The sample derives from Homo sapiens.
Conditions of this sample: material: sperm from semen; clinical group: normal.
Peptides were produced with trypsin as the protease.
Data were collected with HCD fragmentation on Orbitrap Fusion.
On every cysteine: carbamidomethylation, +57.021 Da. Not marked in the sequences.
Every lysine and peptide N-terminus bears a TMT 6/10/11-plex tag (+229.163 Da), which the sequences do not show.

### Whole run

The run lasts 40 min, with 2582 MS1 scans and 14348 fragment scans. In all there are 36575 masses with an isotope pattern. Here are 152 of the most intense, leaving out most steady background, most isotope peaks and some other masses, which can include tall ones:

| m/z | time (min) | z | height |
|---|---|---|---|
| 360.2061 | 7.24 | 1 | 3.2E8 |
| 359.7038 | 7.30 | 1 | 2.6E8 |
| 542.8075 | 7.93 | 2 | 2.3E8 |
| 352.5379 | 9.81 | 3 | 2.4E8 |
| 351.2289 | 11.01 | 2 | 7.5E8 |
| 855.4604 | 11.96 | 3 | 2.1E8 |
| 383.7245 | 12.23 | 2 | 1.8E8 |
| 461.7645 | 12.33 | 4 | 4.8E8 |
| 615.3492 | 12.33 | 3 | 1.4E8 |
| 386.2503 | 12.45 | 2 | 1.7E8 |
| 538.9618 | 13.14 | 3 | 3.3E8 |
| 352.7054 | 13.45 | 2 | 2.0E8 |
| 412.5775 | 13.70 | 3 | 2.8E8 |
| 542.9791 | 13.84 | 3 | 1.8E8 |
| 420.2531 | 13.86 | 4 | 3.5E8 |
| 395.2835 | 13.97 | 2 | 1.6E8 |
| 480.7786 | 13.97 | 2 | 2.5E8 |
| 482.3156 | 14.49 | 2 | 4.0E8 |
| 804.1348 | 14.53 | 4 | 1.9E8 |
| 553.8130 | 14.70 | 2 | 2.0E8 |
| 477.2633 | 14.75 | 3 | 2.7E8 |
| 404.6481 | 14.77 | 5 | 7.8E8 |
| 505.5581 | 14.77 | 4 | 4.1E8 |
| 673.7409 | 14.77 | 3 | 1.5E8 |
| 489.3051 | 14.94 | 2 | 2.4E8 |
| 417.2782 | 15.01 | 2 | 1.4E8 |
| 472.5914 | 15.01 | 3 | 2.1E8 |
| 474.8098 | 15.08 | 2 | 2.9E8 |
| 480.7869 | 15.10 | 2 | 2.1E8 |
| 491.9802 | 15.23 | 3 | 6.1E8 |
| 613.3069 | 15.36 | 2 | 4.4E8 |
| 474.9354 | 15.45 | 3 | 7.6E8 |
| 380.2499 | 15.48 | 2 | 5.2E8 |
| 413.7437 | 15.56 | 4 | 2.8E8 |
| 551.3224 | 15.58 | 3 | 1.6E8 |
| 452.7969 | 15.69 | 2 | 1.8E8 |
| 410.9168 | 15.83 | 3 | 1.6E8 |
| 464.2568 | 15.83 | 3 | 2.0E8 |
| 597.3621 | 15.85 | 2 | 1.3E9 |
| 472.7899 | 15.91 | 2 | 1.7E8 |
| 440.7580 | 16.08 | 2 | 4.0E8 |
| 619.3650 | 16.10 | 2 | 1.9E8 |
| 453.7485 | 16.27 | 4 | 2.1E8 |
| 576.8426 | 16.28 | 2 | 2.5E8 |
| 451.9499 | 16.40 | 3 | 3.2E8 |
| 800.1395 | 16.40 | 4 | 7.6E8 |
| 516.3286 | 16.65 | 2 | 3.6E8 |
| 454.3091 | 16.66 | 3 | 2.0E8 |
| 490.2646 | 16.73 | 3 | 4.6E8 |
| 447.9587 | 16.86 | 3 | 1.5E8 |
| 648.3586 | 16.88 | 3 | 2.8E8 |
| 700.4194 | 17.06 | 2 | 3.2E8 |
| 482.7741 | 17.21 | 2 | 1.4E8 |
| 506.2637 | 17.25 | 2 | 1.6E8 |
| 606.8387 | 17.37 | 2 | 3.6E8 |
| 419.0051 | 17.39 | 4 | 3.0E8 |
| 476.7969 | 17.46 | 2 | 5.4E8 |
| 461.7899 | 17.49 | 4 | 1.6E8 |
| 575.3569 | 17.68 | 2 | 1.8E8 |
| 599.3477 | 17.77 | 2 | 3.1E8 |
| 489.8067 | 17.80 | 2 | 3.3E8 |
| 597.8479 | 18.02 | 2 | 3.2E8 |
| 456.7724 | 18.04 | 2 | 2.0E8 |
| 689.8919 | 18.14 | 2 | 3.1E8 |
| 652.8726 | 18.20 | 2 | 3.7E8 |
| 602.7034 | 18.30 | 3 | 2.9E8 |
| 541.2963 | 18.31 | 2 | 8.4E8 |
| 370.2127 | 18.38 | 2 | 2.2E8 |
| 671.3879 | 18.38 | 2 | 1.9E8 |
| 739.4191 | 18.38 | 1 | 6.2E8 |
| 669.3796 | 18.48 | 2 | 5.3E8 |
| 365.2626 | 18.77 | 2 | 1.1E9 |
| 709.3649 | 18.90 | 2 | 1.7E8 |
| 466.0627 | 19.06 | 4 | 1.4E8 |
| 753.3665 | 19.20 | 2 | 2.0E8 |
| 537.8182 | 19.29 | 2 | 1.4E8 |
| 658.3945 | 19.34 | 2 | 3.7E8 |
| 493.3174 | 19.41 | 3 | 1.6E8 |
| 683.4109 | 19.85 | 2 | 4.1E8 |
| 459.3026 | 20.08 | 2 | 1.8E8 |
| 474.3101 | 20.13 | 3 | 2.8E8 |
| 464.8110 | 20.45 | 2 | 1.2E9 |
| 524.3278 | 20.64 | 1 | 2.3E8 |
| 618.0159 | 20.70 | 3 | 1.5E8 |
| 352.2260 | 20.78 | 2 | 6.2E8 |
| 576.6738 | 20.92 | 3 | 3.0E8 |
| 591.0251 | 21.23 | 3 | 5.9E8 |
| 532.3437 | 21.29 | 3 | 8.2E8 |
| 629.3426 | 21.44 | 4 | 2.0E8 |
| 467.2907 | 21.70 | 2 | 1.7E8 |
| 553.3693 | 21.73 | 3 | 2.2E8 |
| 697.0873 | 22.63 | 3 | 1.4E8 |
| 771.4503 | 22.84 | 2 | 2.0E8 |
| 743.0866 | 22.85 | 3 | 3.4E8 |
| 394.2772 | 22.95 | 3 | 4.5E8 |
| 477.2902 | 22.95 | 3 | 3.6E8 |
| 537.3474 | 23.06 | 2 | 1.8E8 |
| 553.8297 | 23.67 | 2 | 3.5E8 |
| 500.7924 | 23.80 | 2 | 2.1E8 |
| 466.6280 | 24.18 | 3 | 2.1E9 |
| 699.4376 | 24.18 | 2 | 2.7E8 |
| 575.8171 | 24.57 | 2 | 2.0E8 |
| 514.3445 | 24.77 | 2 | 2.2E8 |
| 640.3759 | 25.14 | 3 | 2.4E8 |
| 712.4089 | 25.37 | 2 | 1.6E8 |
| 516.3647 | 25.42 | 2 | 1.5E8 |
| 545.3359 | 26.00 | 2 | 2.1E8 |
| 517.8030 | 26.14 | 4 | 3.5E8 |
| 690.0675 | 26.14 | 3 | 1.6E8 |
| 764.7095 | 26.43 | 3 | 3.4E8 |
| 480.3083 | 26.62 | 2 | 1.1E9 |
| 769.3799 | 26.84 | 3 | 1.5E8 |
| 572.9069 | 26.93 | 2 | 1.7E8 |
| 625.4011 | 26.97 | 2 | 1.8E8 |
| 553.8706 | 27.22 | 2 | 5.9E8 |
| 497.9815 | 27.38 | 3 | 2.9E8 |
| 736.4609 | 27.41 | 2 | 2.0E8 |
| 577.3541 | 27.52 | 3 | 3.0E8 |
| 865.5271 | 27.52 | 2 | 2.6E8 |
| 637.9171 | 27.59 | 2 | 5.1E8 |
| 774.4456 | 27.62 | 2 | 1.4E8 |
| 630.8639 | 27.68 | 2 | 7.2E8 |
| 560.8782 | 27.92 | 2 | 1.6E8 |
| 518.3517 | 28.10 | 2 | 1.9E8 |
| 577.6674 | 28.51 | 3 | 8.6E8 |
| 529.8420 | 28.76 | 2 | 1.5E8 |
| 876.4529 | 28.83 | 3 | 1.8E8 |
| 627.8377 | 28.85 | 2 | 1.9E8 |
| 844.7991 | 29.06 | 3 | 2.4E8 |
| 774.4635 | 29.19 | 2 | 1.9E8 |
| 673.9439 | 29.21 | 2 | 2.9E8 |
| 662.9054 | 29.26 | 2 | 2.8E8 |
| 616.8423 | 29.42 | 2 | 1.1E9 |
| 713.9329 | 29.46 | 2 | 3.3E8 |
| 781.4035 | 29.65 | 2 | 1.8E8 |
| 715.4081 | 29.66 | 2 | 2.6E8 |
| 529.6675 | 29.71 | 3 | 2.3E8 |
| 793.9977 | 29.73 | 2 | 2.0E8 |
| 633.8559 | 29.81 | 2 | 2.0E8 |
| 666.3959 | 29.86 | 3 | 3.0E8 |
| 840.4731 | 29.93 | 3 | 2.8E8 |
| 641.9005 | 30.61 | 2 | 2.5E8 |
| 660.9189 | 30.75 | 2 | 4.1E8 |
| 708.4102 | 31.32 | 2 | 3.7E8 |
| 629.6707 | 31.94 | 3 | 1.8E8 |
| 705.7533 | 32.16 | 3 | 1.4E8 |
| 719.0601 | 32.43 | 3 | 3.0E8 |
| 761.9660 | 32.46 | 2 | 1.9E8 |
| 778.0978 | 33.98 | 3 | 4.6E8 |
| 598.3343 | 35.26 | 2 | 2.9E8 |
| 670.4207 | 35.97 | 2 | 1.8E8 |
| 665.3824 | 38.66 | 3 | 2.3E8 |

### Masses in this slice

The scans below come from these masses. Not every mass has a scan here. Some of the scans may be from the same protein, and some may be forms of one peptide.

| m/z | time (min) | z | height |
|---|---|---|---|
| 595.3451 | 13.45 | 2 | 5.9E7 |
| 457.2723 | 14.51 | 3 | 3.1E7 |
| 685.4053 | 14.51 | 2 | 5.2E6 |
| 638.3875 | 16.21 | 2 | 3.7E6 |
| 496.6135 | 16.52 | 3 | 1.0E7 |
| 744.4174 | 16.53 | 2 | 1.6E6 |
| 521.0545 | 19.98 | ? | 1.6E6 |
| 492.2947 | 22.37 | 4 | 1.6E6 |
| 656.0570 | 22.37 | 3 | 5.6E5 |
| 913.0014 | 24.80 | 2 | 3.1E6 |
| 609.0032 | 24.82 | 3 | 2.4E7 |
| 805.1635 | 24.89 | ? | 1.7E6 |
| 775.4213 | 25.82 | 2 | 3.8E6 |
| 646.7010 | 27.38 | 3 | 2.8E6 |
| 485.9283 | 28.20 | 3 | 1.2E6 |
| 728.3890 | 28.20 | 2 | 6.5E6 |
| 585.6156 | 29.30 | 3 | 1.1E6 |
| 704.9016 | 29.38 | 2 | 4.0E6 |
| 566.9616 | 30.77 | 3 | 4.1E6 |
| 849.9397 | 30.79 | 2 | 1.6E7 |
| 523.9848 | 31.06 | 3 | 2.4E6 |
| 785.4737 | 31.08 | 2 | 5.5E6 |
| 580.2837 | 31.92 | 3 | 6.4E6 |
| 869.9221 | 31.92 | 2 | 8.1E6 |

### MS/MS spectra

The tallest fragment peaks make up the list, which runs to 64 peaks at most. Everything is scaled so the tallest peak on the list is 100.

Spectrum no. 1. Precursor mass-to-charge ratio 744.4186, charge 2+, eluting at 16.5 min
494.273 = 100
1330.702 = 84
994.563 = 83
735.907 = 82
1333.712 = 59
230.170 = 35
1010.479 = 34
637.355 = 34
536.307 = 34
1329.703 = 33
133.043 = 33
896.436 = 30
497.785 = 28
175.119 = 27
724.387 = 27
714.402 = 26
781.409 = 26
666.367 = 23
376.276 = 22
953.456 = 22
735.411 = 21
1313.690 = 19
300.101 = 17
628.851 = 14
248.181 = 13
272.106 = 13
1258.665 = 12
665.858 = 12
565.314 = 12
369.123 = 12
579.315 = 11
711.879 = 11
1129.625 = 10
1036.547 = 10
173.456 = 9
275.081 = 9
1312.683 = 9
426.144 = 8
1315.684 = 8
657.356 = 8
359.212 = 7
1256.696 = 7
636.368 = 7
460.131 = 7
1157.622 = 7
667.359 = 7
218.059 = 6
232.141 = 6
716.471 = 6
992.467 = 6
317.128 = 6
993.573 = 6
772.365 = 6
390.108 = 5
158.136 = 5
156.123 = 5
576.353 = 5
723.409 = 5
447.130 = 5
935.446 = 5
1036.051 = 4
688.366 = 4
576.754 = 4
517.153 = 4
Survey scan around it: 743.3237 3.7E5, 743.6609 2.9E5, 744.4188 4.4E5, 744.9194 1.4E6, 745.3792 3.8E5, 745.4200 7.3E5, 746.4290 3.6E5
Suggested sequence: EKYDYVGR - 0.99
Fragment matches: 175.119: y1, 230.170: intact tag, 232.141: y2, 359.212: b1, 494.273: y4, 497.785: b4(2+), 565.314: y7(2+), 579.315: b5(2+), 628.851: b6(2+), 657.356: b7(2+), 716.471: b2, 735.411: parent-H2O(2+), 735.907: parent-NH3(2+), 772.365: y6, 994.563: b4, 1129.625: y7, 1157.622: b5, 1256.696: b6

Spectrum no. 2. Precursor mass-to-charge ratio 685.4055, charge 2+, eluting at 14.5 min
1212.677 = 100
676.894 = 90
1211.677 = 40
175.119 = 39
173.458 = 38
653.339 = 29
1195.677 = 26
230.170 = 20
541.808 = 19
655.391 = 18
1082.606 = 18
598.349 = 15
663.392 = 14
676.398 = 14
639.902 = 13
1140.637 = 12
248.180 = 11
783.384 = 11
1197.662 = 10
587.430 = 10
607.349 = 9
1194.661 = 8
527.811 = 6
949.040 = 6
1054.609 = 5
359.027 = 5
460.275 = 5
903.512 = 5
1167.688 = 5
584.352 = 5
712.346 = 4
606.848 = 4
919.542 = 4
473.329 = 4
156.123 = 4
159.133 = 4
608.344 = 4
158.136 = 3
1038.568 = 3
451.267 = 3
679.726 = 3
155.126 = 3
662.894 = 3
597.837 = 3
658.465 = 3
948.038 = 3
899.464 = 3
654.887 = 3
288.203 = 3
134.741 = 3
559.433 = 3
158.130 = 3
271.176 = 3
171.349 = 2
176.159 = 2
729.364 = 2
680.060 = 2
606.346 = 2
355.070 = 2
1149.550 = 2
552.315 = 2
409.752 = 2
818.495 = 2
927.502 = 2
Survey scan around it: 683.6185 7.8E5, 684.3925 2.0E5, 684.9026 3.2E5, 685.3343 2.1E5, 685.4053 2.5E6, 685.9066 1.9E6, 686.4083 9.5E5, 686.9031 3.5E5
Suggested sequence: KACTYIR - 0.99
Fragment matches: 175.119: y1, 230.170: intact tag, 271.176: y2-NH3, 288.203: y2, 451.267: y3, 460.275: b4(2+), 541.808: b5(2+), 552.315: y4, 559.433: a1, 587.430: b1, 598.349: b6(2+), 658.465: b2, 676.398: parent-H2O(2+), 676.894: parent-NH3(2+), 712.346: y5, 783.384: y6, 818.495: b3, 919.542: b4, 1054.609: a5, 1082.606: b5

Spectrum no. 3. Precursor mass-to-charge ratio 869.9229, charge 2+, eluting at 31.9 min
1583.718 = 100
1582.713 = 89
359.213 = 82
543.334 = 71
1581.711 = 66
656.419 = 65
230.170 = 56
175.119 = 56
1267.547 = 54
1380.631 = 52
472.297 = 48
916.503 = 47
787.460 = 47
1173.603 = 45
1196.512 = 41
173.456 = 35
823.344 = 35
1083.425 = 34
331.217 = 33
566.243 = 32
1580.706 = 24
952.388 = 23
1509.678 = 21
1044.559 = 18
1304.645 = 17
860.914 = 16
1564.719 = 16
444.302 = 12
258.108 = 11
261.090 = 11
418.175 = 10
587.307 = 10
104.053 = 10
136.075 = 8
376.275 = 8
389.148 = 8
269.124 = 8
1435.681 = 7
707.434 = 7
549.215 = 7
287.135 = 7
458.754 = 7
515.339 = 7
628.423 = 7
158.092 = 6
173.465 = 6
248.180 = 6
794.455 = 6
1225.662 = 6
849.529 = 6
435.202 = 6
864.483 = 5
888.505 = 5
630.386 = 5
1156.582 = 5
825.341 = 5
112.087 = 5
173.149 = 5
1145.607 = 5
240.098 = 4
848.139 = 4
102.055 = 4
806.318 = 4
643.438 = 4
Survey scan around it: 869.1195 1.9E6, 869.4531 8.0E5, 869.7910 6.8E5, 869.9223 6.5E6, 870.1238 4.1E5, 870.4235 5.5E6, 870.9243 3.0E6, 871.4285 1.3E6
Suggested sequence: ELALMEQEMMER - 0.99
Fragment matches: 102.055: imm E, 104.053: imm M, 112.087: imm R-NH3, 158.092: y1-NH3, 175.119: y1, 230.170: intact tag, 240.098: int. EQ-H2O, 258.108: int. EQ, 261.090: int. ME, 287.135: y2-NH3, 331.217: a1, 359.213: b1, 389.148: int. MEQ, 418.175: y3-NH3, 435.202: y3, 444.302: a2, 472.297: b2, 515.339: a3, 543.334: b3, 549.215: y4-NH3, 566.243: y4, 628.423: a4, 656.419: b4, 787.460: b5, 806.318: y6-NH3, 823.344: y6, 860.914: parent-H2O(2+), 888.505: a6, 916.503: b6, 952.388: y7, 1044.559: b7, 1083.425: y8, 1145.607: a8, 1156.582: b8-NH3, 1173.603: b8, 1196.512: y9, 1267.547: y10, 1304.645: b9, 1380.631: y11, 1435.681: b10, 1564.719: b11

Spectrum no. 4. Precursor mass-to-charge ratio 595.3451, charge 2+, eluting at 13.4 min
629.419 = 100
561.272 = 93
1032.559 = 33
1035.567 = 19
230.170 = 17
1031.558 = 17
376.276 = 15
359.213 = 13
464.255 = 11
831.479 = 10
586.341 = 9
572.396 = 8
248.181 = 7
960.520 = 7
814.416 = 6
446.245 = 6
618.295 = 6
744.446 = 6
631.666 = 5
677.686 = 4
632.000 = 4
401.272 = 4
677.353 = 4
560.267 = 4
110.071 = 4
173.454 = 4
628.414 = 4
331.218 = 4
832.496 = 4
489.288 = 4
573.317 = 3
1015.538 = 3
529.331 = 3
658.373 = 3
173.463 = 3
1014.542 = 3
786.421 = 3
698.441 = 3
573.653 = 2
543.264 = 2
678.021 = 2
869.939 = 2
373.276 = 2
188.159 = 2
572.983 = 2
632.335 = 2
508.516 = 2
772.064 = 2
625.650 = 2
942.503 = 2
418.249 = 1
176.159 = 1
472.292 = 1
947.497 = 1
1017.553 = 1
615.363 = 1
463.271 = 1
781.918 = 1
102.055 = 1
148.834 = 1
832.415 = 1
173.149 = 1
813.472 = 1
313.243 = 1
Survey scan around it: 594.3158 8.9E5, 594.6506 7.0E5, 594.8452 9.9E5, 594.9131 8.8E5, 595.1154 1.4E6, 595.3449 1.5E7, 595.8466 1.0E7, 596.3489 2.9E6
Suggested sequence: ESN(deam)GPVK - 0.98
Fragment matches: 102.055: imm E, 230.170: intact tag, 331.218: a1, 359.213: b1, 376.276: y1, 418.249: a2, 446.245: b2, 543.264: b3-H2O, 561.272: b3, 572.396: y3, 586.341: parent-H2O(2+), 618.295: b4, 629.419: y4, 744.446: y5, 786.421: a6, 813.472: y6-H2O, 814.416: b6, 831.479: y6

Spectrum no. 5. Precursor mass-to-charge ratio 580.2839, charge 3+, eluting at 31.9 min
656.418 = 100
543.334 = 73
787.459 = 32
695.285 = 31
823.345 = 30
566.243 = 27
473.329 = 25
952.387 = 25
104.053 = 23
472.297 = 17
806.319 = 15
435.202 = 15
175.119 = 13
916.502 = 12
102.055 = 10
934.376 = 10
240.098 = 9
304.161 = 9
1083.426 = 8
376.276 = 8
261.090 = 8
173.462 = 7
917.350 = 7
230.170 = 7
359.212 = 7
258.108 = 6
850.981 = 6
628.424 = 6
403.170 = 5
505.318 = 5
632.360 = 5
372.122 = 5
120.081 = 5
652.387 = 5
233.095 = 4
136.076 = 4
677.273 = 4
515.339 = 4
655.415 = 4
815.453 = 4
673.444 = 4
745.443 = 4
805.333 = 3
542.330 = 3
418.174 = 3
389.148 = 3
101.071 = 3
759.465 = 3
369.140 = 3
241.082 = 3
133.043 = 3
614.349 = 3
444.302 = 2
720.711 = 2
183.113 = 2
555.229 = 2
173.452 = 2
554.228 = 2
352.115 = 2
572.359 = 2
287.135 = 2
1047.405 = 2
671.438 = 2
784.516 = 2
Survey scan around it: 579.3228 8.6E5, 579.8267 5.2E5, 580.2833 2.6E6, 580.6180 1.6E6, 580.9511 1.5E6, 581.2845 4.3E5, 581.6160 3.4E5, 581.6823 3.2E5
Same neutral mass as scan 3, at another charge and at about the same time. Recurring here: scan 3's b5, b6, y1, y3, y4, y6, y7 and y8.
Suggested sequence: ELALMEQEMMER - 0.99
Fragment matches: 101.071: imm Q, 102.055: imm E, 104.053: imm M, 175.119: y1, 230.170: intact tag, 233.095: int. ME-CO, 240.098: int. EQ-H2O, 258.108: int. EQ, 261.090: int. ME, 287.135: y2-NH3, 304.161: y2, 359.212: b1, 389.148: int. MEQ, 403.170: y6-H2O(2+), 418.174: y3-NH3, 435.202: y3, 444.302: a2, 472.297: b2, 515.339: a3, 543.334: b3, 566.243: y4, 628.424: a4, 656.418: b4, 677.273: y5-H2O, 695.285: y5, 759.465: a5, 787.459: b5, 805.333: y6-H2O, 806.319: y6-NH3, 823.345: y6, 916.502: b6, 934.376: y7-H2O, 952.387: y7, 1083.426: y8

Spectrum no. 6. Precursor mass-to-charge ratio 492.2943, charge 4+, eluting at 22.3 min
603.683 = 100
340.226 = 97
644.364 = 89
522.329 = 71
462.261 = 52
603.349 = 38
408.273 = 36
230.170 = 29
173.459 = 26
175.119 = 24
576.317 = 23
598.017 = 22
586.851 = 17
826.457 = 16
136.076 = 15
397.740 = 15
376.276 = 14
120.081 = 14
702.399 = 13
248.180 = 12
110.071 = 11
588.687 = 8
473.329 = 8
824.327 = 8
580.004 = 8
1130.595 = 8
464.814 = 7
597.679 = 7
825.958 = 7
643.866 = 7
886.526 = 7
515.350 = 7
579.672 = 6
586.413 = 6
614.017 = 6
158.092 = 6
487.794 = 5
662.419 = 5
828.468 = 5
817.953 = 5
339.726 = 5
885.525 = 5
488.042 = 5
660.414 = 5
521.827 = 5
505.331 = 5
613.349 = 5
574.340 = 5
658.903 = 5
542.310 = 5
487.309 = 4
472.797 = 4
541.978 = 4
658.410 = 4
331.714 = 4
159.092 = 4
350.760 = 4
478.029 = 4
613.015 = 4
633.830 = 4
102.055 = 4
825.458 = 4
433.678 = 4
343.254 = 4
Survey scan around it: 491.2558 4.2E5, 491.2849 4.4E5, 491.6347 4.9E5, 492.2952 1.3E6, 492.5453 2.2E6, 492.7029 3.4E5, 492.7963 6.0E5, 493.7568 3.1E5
Suggested sequence: LKDIDEDFKR - 0.99
Fragment matches: 102.055: imm E, 120.081: imm F, 158.092: y1-NH3, 175.119: y1, 230.170: intact tag, 331.714: y3-NH3(2+), 340.226: y3(2+), 343.254: b1, 350.760: b2(2+), 397.740: y4(2+), 408.273: b3(2+), 462.261: y5(2+), 464.814: b4(2+), 487.794: parent-H2O(4+), 488.042: parent-NH3(4+), 505.331: int. FK, 515.350: y2-NH3, 522.329: b5(2+), 541.978: y9(3+), 542.310: y9(3+)+i, 576.317: y7(2+), 586.851: b6(2+), 598.017: b9(3+), 633.830: y8(2+), 644.364: b7(2+), 662.419: y3-NH3

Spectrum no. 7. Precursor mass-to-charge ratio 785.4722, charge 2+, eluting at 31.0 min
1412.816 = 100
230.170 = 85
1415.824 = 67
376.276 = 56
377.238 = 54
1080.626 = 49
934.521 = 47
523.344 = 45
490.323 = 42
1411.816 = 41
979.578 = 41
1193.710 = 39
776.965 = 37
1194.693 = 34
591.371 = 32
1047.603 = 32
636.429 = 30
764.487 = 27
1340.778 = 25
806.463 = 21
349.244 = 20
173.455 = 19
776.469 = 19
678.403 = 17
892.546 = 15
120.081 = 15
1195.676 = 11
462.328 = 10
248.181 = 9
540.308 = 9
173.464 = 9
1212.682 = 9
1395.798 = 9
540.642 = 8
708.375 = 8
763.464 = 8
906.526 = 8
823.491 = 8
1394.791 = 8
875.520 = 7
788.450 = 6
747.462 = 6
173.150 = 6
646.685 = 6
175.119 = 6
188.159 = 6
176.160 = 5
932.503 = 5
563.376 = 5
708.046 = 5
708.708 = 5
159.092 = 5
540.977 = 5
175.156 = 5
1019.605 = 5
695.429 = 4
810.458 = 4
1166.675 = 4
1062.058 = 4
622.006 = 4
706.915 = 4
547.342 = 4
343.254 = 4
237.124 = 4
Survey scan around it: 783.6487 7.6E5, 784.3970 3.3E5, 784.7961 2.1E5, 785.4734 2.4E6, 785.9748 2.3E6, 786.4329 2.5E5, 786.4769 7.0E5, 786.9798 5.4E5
Suggested sequence: FLTSQQLFK - 0.99
Fragment matches: 120.081: imm F, 230.170: intact tag, 349.244: a1, 376.276: y1, 377.238: b1, 462.328: a2, 490.323: b2, 523.344: y2, 563.376: a3, 591.371: b3, 636.429: y3, 678.403: b4, 747.462: y4-NH3, 764.487: y4, 776.469: parent-H2O(2+), 776.965: parent-NH3(2+), 788.450: b5-H2O, 806.463: b5, 875.520: y5-NH3, 892.546: y5, 906.526: a6, 934.521: b6, 979.578: y6, 1019.605: a7, 1047.603: b7, 1080.626: y7, 1193.710: y8

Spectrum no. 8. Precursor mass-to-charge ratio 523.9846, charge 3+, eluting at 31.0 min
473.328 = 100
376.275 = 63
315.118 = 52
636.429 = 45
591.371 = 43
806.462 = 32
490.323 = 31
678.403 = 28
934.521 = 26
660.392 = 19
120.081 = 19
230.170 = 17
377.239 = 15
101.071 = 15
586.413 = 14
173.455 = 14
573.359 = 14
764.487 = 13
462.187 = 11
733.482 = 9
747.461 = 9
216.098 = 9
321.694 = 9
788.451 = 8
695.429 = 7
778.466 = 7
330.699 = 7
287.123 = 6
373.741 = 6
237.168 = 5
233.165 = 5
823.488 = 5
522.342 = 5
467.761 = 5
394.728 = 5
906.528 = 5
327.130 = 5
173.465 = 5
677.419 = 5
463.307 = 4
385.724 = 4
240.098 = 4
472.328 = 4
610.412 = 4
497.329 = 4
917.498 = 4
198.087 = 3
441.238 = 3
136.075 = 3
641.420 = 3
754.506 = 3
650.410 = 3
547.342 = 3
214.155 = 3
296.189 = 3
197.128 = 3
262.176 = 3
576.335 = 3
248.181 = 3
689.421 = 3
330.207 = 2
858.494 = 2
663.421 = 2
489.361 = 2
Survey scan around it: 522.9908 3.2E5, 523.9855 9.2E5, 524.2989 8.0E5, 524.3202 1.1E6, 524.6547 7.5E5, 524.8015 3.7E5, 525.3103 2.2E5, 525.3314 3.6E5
Same neutral mass as scan 7, at another charge and at about the same time. Recurring here: scan 7's b2, b3, b4, b5, b6, y1, y3 and y4.
Suggested sequence: FLTSQQLFK - 0.99
Fragment matches: 101.071: imm Q, 120.081: imm F, 198.087: int. SQ-H2O, 216.098: int. SQ, 230.170: intact tag, 262.176: y2(2+), 376.275: y1, 377.239: b1, 490.323: b2, 573.359: b3-H2O, 591.371: b3, 636.429: y3, 650.410: a4, 660.392: b4-H2O, 678.403: b4, 747.461: y4-NH3, 764.487: y4, 778.466: a5, 788.451: b5-H2O, 806.462: b5, 906.528: a6, 917.498: b6-NH3, 934.521: b6

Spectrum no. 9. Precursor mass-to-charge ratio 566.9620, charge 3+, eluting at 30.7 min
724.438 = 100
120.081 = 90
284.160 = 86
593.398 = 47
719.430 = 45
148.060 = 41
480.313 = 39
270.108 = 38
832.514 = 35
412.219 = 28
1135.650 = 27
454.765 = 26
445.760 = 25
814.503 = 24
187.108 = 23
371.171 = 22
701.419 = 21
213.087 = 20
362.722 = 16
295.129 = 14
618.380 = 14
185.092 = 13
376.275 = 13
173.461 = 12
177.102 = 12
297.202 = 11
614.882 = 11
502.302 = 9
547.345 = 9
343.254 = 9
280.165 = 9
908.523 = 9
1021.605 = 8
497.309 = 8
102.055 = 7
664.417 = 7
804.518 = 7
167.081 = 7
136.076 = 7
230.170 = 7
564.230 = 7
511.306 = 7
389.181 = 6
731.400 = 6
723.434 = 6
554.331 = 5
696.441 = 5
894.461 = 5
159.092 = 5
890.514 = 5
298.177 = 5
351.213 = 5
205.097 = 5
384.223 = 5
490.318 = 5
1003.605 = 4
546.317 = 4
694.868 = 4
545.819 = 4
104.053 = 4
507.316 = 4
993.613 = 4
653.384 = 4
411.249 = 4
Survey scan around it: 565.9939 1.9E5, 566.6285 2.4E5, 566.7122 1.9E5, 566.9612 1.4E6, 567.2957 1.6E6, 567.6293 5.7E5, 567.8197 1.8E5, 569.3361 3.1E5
Suggested sequence: IHIMPSLNPDGFE - 0.99
Fragment matches: 102.055: imm E, 104.053: imm M, 120.081: imm F, 148.060: y1, 167.081: int. PS-H2O, 177.102: int. GF-CO, 185.092: int. PS, 205.097: int. GF, 213.087: int. PD, 230.170: intact tag, 270.108: int. PDG, 280.165: int. PSL-H2O, 295.129: y2, 297.202: b3(2+), 298.177: int. PSL, 343.254: b1, 362.722: b4(2+), 411.249: b5(2+), 412.219: int. PSLN, 445.760: b6-H2O(2+), 454.765: b6(2+), 480.313: b2, 502.302: b7-H2O(2+), 511.306: b7(2+), 564.230: y5, 593.398: b3, 696.441: a4, 724.438: b4, 890.514: b6-H2O, 908.523: b6, 993.613: a7, 1003.605: b7-H2O, 1021.605: b7, 1135.650: b8

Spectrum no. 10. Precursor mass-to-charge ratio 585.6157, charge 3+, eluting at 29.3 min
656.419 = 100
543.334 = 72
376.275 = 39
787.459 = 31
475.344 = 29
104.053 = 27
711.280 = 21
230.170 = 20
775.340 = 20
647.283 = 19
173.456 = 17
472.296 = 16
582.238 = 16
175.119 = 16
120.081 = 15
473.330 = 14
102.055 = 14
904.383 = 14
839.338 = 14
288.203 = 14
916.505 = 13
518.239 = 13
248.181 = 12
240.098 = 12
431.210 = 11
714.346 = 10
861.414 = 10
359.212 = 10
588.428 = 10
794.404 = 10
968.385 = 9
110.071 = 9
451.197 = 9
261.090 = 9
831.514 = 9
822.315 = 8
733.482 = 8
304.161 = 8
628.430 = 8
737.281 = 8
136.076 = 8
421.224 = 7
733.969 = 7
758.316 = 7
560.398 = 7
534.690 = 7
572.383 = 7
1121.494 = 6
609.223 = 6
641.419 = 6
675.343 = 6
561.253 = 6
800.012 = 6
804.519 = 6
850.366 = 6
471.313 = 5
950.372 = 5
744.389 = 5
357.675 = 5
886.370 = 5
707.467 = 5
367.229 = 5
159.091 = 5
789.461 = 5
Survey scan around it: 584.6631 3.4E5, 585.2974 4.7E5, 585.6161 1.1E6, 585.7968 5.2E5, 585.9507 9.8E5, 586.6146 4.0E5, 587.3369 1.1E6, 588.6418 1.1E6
Against scan 3, the neutral mass is about 15.99 Da heavier. Shared peaks include that scan's b1, b2, b3, b4, b5, b6 and y1. Moved by the same mass: that scan's y3 to 451.197, y4 to 582.238, y6 to 839.338, y7 to 968.385.
Suggested sequence: ELALMEQEMM(ox)ER - 0.95
Fragment matches: 102.055: imm E, 104.053: imm M, 175.119: y1, 230.170: intact tag, 261.090: int. ME, 304.161: y2, 359.212: b1, 451.197: y3, 472.296: b2, 518.239: y4-CH4SO, 543.334: b3, 582.238: y4, 647.283: y5-CH4SO, 656.419: b4, 711.280: y5, 775.340: y6-CH4SO, 787.459: b5, 822.315: y6-NH3, 839.338: y6, 904.383: y7-CH4SO, 916.505: b6, 950.372: y7-H2O, 968.385: y7

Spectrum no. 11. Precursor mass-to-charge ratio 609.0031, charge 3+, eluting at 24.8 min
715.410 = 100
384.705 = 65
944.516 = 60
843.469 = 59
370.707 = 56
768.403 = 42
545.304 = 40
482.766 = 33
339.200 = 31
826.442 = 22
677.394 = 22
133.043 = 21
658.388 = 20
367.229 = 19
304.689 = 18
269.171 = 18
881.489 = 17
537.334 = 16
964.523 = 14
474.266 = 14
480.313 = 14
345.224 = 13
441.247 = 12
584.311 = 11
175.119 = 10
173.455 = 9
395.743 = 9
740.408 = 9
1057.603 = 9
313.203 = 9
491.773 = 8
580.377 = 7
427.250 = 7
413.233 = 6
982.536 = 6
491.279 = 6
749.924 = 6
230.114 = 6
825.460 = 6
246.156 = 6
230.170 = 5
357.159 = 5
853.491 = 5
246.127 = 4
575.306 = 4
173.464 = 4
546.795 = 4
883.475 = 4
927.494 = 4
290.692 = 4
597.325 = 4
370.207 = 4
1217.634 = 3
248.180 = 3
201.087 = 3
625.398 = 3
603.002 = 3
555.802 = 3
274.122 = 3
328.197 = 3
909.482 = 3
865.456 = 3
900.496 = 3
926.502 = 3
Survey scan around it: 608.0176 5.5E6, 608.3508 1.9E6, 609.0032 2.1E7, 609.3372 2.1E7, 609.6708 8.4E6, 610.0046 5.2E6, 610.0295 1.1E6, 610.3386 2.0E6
Suggested sequence: HLGACLTQGLAEVAR - 0.99
Fragment matches: 133.043: imm C(cam), 175.119: y1, 201.087: int. AE, 230.114: int. TQ, 230.170: intact tag, 246.127: int. CL-CO, 246.156: y2, 269.171: b3(2+), 274.122: int. CL, 304.689: b4(2+), 328.197: y3-NH3, 345.224: y3, 367.229: b1, 370.207: int. QGLA, 384.705: b5(2+), 413.233: y8-H2O(2+), 441.247: b6(2+), 474.266: y4, 480.313: b2, 482.766: b7-H2O(2+), 491.773: b7(2+), 537.334: b3, 545.304: y5, 546.795: b8-H2O(2+), 555.802: b8(2+), 575.306: b9-H2O(2+), 584.311: b9(2+), 603.002: parent-H2O(3+), 658.388: y6, 715.410: y7, 740.408: a5, 768.403: b5, 825.460: y8-H2O, 826.442: y8-NH3, 843.469: y8, 853.491: a6, 881.489: b6, 926.502: y9-H2O, 927.494: y9-NH3, 944.516: y9, 964.523: b7-H2O, 982.536: b7, 1057.603: y10, 1217.634: y11

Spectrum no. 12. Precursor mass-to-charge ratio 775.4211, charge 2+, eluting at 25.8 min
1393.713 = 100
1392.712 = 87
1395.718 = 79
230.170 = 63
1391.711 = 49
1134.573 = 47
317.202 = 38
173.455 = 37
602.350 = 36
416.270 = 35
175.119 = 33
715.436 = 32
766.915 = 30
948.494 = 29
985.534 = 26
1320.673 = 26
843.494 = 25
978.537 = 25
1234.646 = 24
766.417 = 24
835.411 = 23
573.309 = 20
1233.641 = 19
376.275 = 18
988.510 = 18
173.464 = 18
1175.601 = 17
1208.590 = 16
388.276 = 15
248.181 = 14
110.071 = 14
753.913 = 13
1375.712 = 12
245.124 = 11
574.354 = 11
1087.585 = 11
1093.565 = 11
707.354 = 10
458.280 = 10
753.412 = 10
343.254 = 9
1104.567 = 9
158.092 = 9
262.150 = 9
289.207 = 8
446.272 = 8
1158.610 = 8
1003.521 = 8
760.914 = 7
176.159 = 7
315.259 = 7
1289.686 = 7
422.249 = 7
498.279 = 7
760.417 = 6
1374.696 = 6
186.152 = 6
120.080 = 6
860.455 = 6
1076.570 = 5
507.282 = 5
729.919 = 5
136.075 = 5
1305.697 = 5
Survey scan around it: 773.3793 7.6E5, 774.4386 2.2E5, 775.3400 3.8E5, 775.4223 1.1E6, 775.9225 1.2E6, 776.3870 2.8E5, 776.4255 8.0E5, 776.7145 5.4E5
Suggested sequence: SVWLQCTAISR - 0.99
Fragment matches: 158.092: y1-NH3, 175.119: y1, 230.170: intact tag, 245.124: y2-NH3, 262.150: y2, 289.207: a1, 317.202: b1, 388.276: a2, 416.270: b2, 446.272: y4, 574.354: a3, 602.350: b3, 707.354: y6, 715.436: b4, 766.417: parent-H2O(2+), 766.915: parent-NH3(2+), 835.411: y7, 843.494: b5, 948.494: y8, 1003.521: b6, 1076.570: a7, 1104.567: b7, 1134.573: y9, 1175.601: b8, 1233.641: y10, 1234.646: y10+i, 1375.712: b10

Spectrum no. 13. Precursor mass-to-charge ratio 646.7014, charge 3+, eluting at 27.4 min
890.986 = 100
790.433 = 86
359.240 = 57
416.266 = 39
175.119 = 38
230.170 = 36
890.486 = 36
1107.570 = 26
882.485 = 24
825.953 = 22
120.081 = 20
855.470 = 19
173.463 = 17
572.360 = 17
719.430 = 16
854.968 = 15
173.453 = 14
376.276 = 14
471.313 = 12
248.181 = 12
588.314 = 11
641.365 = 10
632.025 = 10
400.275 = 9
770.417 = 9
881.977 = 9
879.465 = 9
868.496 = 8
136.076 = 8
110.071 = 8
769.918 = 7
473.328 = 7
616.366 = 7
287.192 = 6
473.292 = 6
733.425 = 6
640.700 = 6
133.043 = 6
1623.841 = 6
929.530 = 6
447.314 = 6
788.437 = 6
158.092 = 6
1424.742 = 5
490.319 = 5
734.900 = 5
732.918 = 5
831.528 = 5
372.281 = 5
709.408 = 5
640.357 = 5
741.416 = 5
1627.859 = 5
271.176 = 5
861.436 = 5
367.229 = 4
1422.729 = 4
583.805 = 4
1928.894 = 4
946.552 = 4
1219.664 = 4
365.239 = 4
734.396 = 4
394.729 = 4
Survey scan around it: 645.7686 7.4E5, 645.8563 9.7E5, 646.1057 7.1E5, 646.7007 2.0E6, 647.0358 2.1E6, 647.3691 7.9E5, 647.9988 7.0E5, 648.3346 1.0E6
Suggested sequence: GLATFCLDKDALR - 0.99
Fragment matches: 120.081: imm F, 133.043: imm C(cam), 158.092: y1-NH3, 175.119: y1, 230.170: intact tag, 271.176: y2-NH3, 287.192: b1, 359.240: y3, 372.281: a2, 400.275: b2, 416.266: y5(2+), 471.313: b3, 473.292: int. DK, 572.360: b4, 640.700: parent-H2O(3+), 719.430: b5, 732.918: b9(2+), 733.425: b9(2+)+i, 734.396: y10(2+), 734.900: y10(2+)+i, 769.918: y11(2+), 770.417: y11(2+)+i, 790.433: b10(2+), 825.953: b11(2+), 831.528: y5, 879.465: b6, 882.485: b12(2+), 929.530: y6-NH3, 946.552: y6, 1107.570: b8, 1219.664: y8

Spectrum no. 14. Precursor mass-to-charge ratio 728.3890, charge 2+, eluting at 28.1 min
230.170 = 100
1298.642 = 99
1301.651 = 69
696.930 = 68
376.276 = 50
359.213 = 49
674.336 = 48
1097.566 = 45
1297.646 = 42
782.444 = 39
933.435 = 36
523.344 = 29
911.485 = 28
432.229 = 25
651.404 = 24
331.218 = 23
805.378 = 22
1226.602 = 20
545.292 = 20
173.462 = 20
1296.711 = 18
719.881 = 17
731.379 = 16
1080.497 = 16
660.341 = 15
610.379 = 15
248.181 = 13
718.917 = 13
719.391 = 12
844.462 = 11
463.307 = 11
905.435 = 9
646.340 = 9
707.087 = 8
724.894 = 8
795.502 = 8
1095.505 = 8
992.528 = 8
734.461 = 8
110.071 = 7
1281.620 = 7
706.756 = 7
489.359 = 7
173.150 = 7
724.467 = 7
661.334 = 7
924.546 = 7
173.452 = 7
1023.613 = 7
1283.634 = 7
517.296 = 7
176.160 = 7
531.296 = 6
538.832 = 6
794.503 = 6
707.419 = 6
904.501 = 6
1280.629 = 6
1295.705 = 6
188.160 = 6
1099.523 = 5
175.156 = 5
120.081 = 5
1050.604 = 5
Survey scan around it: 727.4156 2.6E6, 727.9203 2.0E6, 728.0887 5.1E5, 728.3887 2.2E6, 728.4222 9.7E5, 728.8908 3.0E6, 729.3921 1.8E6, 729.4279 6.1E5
Suggested sequence: EWEMQFK - 0.99
Fragment matches: 120.081: imm F, 230.170: intact tag, 331.218: a1, 359.213: b1, 376.276: y1, 517.296: a2, 523.344: y2, 545.292: b2, 646.340: a3, 651.404: y3, 674.336: b3, 719.391: parent-H2O(2+), 719.881: parent-NH3(2+), 782.444: y4, 805.378: b4, 905.435: a5, 911.485: y5, 933.435: b5, 1080.497: b6, 1097.566: y6

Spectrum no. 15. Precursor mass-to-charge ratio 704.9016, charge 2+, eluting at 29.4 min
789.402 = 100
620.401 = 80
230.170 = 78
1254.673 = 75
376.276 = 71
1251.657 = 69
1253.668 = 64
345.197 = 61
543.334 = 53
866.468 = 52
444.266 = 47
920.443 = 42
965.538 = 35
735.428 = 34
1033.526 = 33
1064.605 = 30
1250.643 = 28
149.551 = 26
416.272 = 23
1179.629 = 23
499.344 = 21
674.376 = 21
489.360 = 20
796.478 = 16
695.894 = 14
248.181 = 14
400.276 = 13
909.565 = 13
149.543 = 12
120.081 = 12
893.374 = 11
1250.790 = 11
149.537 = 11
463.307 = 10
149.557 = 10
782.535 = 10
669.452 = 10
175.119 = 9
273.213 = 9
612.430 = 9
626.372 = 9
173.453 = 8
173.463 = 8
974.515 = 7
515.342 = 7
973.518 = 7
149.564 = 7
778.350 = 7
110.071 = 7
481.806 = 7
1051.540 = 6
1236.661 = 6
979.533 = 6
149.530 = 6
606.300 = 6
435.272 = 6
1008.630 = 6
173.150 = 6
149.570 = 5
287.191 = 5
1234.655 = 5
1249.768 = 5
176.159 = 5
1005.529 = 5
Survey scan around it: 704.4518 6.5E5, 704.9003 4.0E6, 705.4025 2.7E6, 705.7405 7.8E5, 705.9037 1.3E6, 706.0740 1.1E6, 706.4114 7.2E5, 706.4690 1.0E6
Suggested sequence: DVVMDMIK - 0.99
Fragment matches: 230.170: intact tag, 345.197: b1, 376.276: y1, 416.272: a2, 444.266: b2, 489.360: y2, 515.342: a3, 543.334: b3, 620.401: y3, 674.376: b4, 695.894: parent-H2O(2+), 735.428: y4, 789.402: b5, 866.468: y5, 920.443: b6, 965.538: y6, 1005.529: a7, 1033.526: b7, 1064.605: y7
Likely also present: GLVLGIYSK (2+, m/z 704.45): 400.276: b2, 463.307: y2, 499.344: b3, 612.430: b4, 626.372: y3, 669.452: b5, 782.535: b6, 796.478: y5, 909.565: y6, 1008.630: y7

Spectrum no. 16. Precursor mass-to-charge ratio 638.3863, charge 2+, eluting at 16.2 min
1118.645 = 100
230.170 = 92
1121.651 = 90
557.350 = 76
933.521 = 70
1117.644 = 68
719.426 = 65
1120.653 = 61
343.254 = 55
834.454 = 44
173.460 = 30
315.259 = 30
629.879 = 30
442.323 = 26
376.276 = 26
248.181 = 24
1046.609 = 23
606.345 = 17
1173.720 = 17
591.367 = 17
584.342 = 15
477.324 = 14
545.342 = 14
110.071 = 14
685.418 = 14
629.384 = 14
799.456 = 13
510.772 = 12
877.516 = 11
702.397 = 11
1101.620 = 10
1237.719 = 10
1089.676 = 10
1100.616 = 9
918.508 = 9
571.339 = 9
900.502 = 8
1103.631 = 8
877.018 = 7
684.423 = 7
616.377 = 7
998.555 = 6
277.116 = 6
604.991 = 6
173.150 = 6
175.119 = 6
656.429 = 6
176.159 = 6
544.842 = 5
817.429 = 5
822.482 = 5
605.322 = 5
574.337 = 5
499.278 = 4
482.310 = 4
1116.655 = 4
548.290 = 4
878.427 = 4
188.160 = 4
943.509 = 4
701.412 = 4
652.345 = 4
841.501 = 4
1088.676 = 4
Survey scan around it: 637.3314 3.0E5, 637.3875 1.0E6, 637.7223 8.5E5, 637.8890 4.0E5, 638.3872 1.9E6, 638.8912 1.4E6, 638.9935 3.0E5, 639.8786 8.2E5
Suggested sequence: IVDQNTK - 0.99
Fragment matches: 230.170: intact tag, 315.259: a1, 343.254: b1, 376.276: y1, 442.323: b2, 477.324: y2, 557.350: b3, 574.337: y3-NH3, 591.367: y3, 629.384: parent-H2O(2+), 629.879: parent-NH3(2+), 701.412: y4-H2O, 702.397: y4-NH3, 719.426: y4, 799.456: b5, 817.429: y5-NH3, 834.454: y5, 900.502: b6, 933.521: y6

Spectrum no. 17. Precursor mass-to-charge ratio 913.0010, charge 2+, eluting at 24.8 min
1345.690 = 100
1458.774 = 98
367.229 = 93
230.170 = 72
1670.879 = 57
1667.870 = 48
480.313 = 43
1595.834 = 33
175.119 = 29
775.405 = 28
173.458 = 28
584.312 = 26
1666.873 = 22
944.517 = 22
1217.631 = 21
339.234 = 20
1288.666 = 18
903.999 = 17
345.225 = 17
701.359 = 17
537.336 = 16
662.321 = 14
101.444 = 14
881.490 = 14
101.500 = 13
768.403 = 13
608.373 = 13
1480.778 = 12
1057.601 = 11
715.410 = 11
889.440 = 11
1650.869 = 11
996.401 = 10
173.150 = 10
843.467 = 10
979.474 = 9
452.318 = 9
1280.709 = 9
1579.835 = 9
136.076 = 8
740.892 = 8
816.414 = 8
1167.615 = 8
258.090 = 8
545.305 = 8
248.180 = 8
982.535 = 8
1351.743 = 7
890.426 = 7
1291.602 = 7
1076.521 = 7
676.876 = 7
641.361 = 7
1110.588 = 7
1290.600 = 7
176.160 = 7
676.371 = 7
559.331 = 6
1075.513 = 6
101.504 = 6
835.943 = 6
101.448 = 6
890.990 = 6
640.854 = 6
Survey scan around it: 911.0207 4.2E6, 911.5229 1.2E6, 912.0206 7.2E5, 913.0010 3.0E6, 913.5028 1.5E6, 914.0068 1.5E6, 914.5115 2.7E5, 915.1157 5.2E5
The same neutral mass as scan 11, in a different charge state and at about the same time. Recurring here: scan 11's y1, y3, y5, y7, y8, y9, y10 and y11.
Suggested sequence: HLGACLTQGLAEVAR - 0.99
Fragment matches: 175.119: y1, 230.170: intact tag, 339.234: a1, 345.225: y3, 367.229: b1, 452.318: a2, 480.313: b2, 537.336: b3, 545.305: y5, 584.312: b9(2+), 608.373: b4, 640.854: b10(2+), 641.361: y6-NH3, 676.371: b11(2+), 676.876: b11(2+)+i, 715.410: y7, 740.892: b12(2+), 768.403: b5, 843.467: y8, 881.490: b6, 903.999: parent-H2O(2+), 944.517: y9, 982.535: b7, 1057.601: y10, 1110.588: b8, 1167.615: b9, 1217.631: y11, 1280.709: b10, 1288.666: y12, 1345.690: y13, 1351.743: b11, 1458.774: y14, 1480.778: b12, 1579.835: b13

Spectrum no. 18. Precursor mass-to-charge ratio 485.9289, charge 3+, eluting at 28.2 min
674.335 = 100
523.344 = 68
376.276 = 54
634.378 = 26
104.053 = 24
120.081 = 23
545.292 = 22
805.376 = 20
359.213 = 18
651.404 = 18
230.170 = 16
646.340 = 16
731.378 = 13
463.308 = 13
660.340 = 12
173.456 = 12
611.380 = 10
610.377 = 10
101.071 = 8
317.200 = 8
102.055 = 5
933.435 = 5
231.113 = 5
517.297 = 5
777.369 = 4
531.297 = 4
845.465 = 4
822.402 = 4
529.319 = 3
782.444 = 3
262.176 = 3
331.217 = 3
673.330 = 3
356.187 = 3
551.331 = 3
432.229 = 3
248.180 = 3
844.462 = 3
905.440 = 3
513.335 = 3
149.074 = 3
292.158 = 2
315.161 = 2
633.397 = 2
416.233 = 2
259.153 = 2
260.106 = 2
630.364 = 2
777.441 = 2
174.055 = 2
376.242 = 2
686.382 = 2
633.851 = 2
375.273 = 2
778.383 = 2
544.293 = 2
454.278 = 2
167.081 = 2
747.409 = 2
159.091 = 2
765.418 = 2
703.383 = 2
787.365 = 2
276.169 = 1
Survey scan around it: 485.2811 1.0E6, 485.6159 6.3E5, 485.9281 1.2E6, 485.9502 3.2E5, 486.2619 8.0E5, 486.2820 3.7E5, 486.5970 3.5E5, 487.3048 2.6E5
Same neutral mass as scan 14, in a different charge state and at about the same time. The peaks in common include that scan's b2, b3, b4, b5, y1, y2, y3 and y4.
Suggested sequence: EWEMQFK - 0.99
Fragment matches: 101.071: imm Q, 102.055: imm E, 104.053: imm M, 120.081: imm F, 159.091: imm W, 230.170: intact tag, 260.106: int. MQ, 262.176: y2(2+), 331.217: a1, 359.213: b1, 376.276: y1, 517.297: a2, 523.344: y2, 545.292: b2, 633.397: y3-H2O, 634.378: y3-NH3, 646.340: a3, 651.404: y3, 674.335: b3, 765.418: y4-NH3, 782.444: y4, 787.365: b4-H2O, 805.376: b4, 905.440: a5, 933.435: b5
Likely also present: SDVEAIFSK (3+, m/z 485.28): 432.229: b2, 463.308: y2, 531.297: b3, 610.377: y3, 660.340: b4, 731.378: b5, 844.462: b6

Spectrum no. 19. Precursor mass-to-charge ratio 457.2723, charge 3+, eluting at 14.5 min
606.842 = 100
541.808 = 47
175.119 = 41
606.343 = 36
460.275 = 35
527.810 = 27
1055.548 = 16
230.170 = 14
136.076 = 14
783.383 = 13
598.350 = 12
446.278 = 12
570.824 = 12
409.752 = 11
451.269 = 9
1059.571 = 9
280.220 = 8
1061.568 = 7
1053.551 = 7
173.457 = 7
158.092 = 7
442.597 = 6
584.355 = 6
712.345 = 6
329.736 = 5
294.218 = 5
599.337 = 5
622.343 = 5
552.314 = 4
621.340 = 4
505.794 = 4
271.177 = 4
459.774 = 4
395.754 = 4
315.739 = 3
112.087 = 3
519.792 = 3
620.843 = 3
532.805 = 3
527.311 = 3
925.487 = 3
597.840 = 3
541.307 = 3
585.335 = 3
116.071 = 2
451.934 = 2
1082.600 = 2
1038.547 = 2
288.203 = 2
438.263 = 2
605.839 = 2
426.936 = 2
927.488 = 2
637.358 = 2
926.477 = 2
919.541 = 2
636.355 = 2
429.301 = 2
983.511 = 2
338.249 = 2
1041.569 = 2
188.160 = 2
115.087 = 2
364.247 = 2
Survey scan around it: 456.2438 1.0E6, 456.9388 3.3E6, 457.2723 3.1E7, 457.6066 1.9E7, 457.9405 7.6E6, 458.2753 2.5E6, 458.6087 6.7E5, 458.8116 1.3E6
Same neutral mass as scan 2, at another charge and at about the same time. Shared peaks include that scan's b5(2+), b6(2+), y1, y2, y3, y4, y5 and y6.
Suggested sequence: KACTYIR - 0.99
Fragment matches: 112.087: imm R-NH3, 136.076: imm Y, 158.092: y1-NH3, 175.119: y1, 230.170: intact tag, 271.177: y2-NH3, 288.203: y2, 294.218: b1(2+), 329.736: b2(2+), 409.752: b3(2+), 451.269: y3, 460.275: b4(2+), 532.805: b5-H2O(2+), 541.808: b5(2+), 552.314: y4, 598.350: b6(2+), 712.345: y5, 783.383: y6, 919.541: b4, 1082.600: b5

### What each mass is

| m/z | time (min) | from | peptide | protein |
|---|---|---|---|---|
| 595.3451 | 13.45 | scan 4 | ESN(deam)GPVK | SOD1 |
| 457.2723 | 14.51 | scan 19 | KACTYIR | RPN2 |
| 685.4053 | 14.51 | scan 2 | KACTYIR | RPN2 |
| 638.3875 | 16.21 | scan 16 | IVDQNTK | CPE |
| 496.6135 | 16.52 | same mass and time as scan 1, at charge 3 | EKYDYVGR | PGRMC2 |
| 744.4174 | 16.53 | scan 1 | EKYDYVGR | PGRMC2 |
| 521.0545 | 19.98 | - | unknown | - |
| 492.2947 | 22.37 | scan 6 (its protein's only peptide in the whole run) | LKDIDEDFKR | ATL2 (rests on one peptide) |
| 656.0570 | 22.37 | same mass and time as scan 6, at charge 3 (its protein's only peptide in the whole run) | LKDIDEDFKR | ATL2 (rests on one peptide) |
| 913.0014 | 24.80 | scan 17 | HLGACLTQGLAEVAR | DYDC1 |
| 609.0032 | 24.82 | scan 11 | HLGACLTQGLAEVAR | DYDC1 |
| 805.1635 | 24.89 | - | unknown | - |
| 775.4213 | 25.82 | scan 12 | SVWLQCTAISR | CPE |
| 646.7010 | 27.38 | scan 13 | GLATFCLDKDALR | PGRMC2 |
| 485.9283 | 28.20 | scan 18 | EWEMQFK | PGRMC2 |
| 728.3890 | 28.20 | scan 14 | EWEMQFK | PGRMC2 |
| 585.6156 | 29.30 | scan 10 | ELALMEQEMM(ox)ER | DYDC1 |
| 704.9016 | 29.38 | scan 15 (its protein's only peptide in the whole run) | DVVMDMIK | DNAH12 (rests on one peptide) |
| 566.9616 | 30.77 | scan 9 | IHIMPSLNPDGFE | CPE |
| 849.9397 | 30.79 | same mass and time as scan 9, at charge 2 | IHIMPSLNPDGFE | CPE |
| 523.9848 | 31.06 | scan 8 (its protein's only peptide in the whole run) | FLTSQQLFK | ARFGEF1 (rests on one peptide) |
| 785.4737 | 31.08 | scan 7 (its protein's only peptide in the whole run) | FLTSQQLFK | ARFGEF1 (rests on one peptide) |
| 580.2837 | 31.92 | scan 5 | ELALMEQEMMER | DYDC1 |
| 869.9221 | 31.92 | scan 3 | ELALMEQEMMER | DYDC1 |

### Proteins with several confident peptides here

- Scans 1, 13, 14 and 18: 3 peptides of Membrane-associated progesterone receptor component 2 (PGRMC2, O15173). These scans cover residues 154-166 and 185-199 of its 223 residues.
- Scans 3, 5, 10, 11 and 17: 2 peptides of DPY30 domain-containing protein 1 (DYDC1, Q8WWB3). These scans cover residues 9-23 and 62-73 of its 177 residues.
- Scans 9, 12 and 16: 3 peptides of Carboxypeptidase E (CPE, P16870). These scans cover residues 65-75, 151-163 and 218-224 of its 476 residues.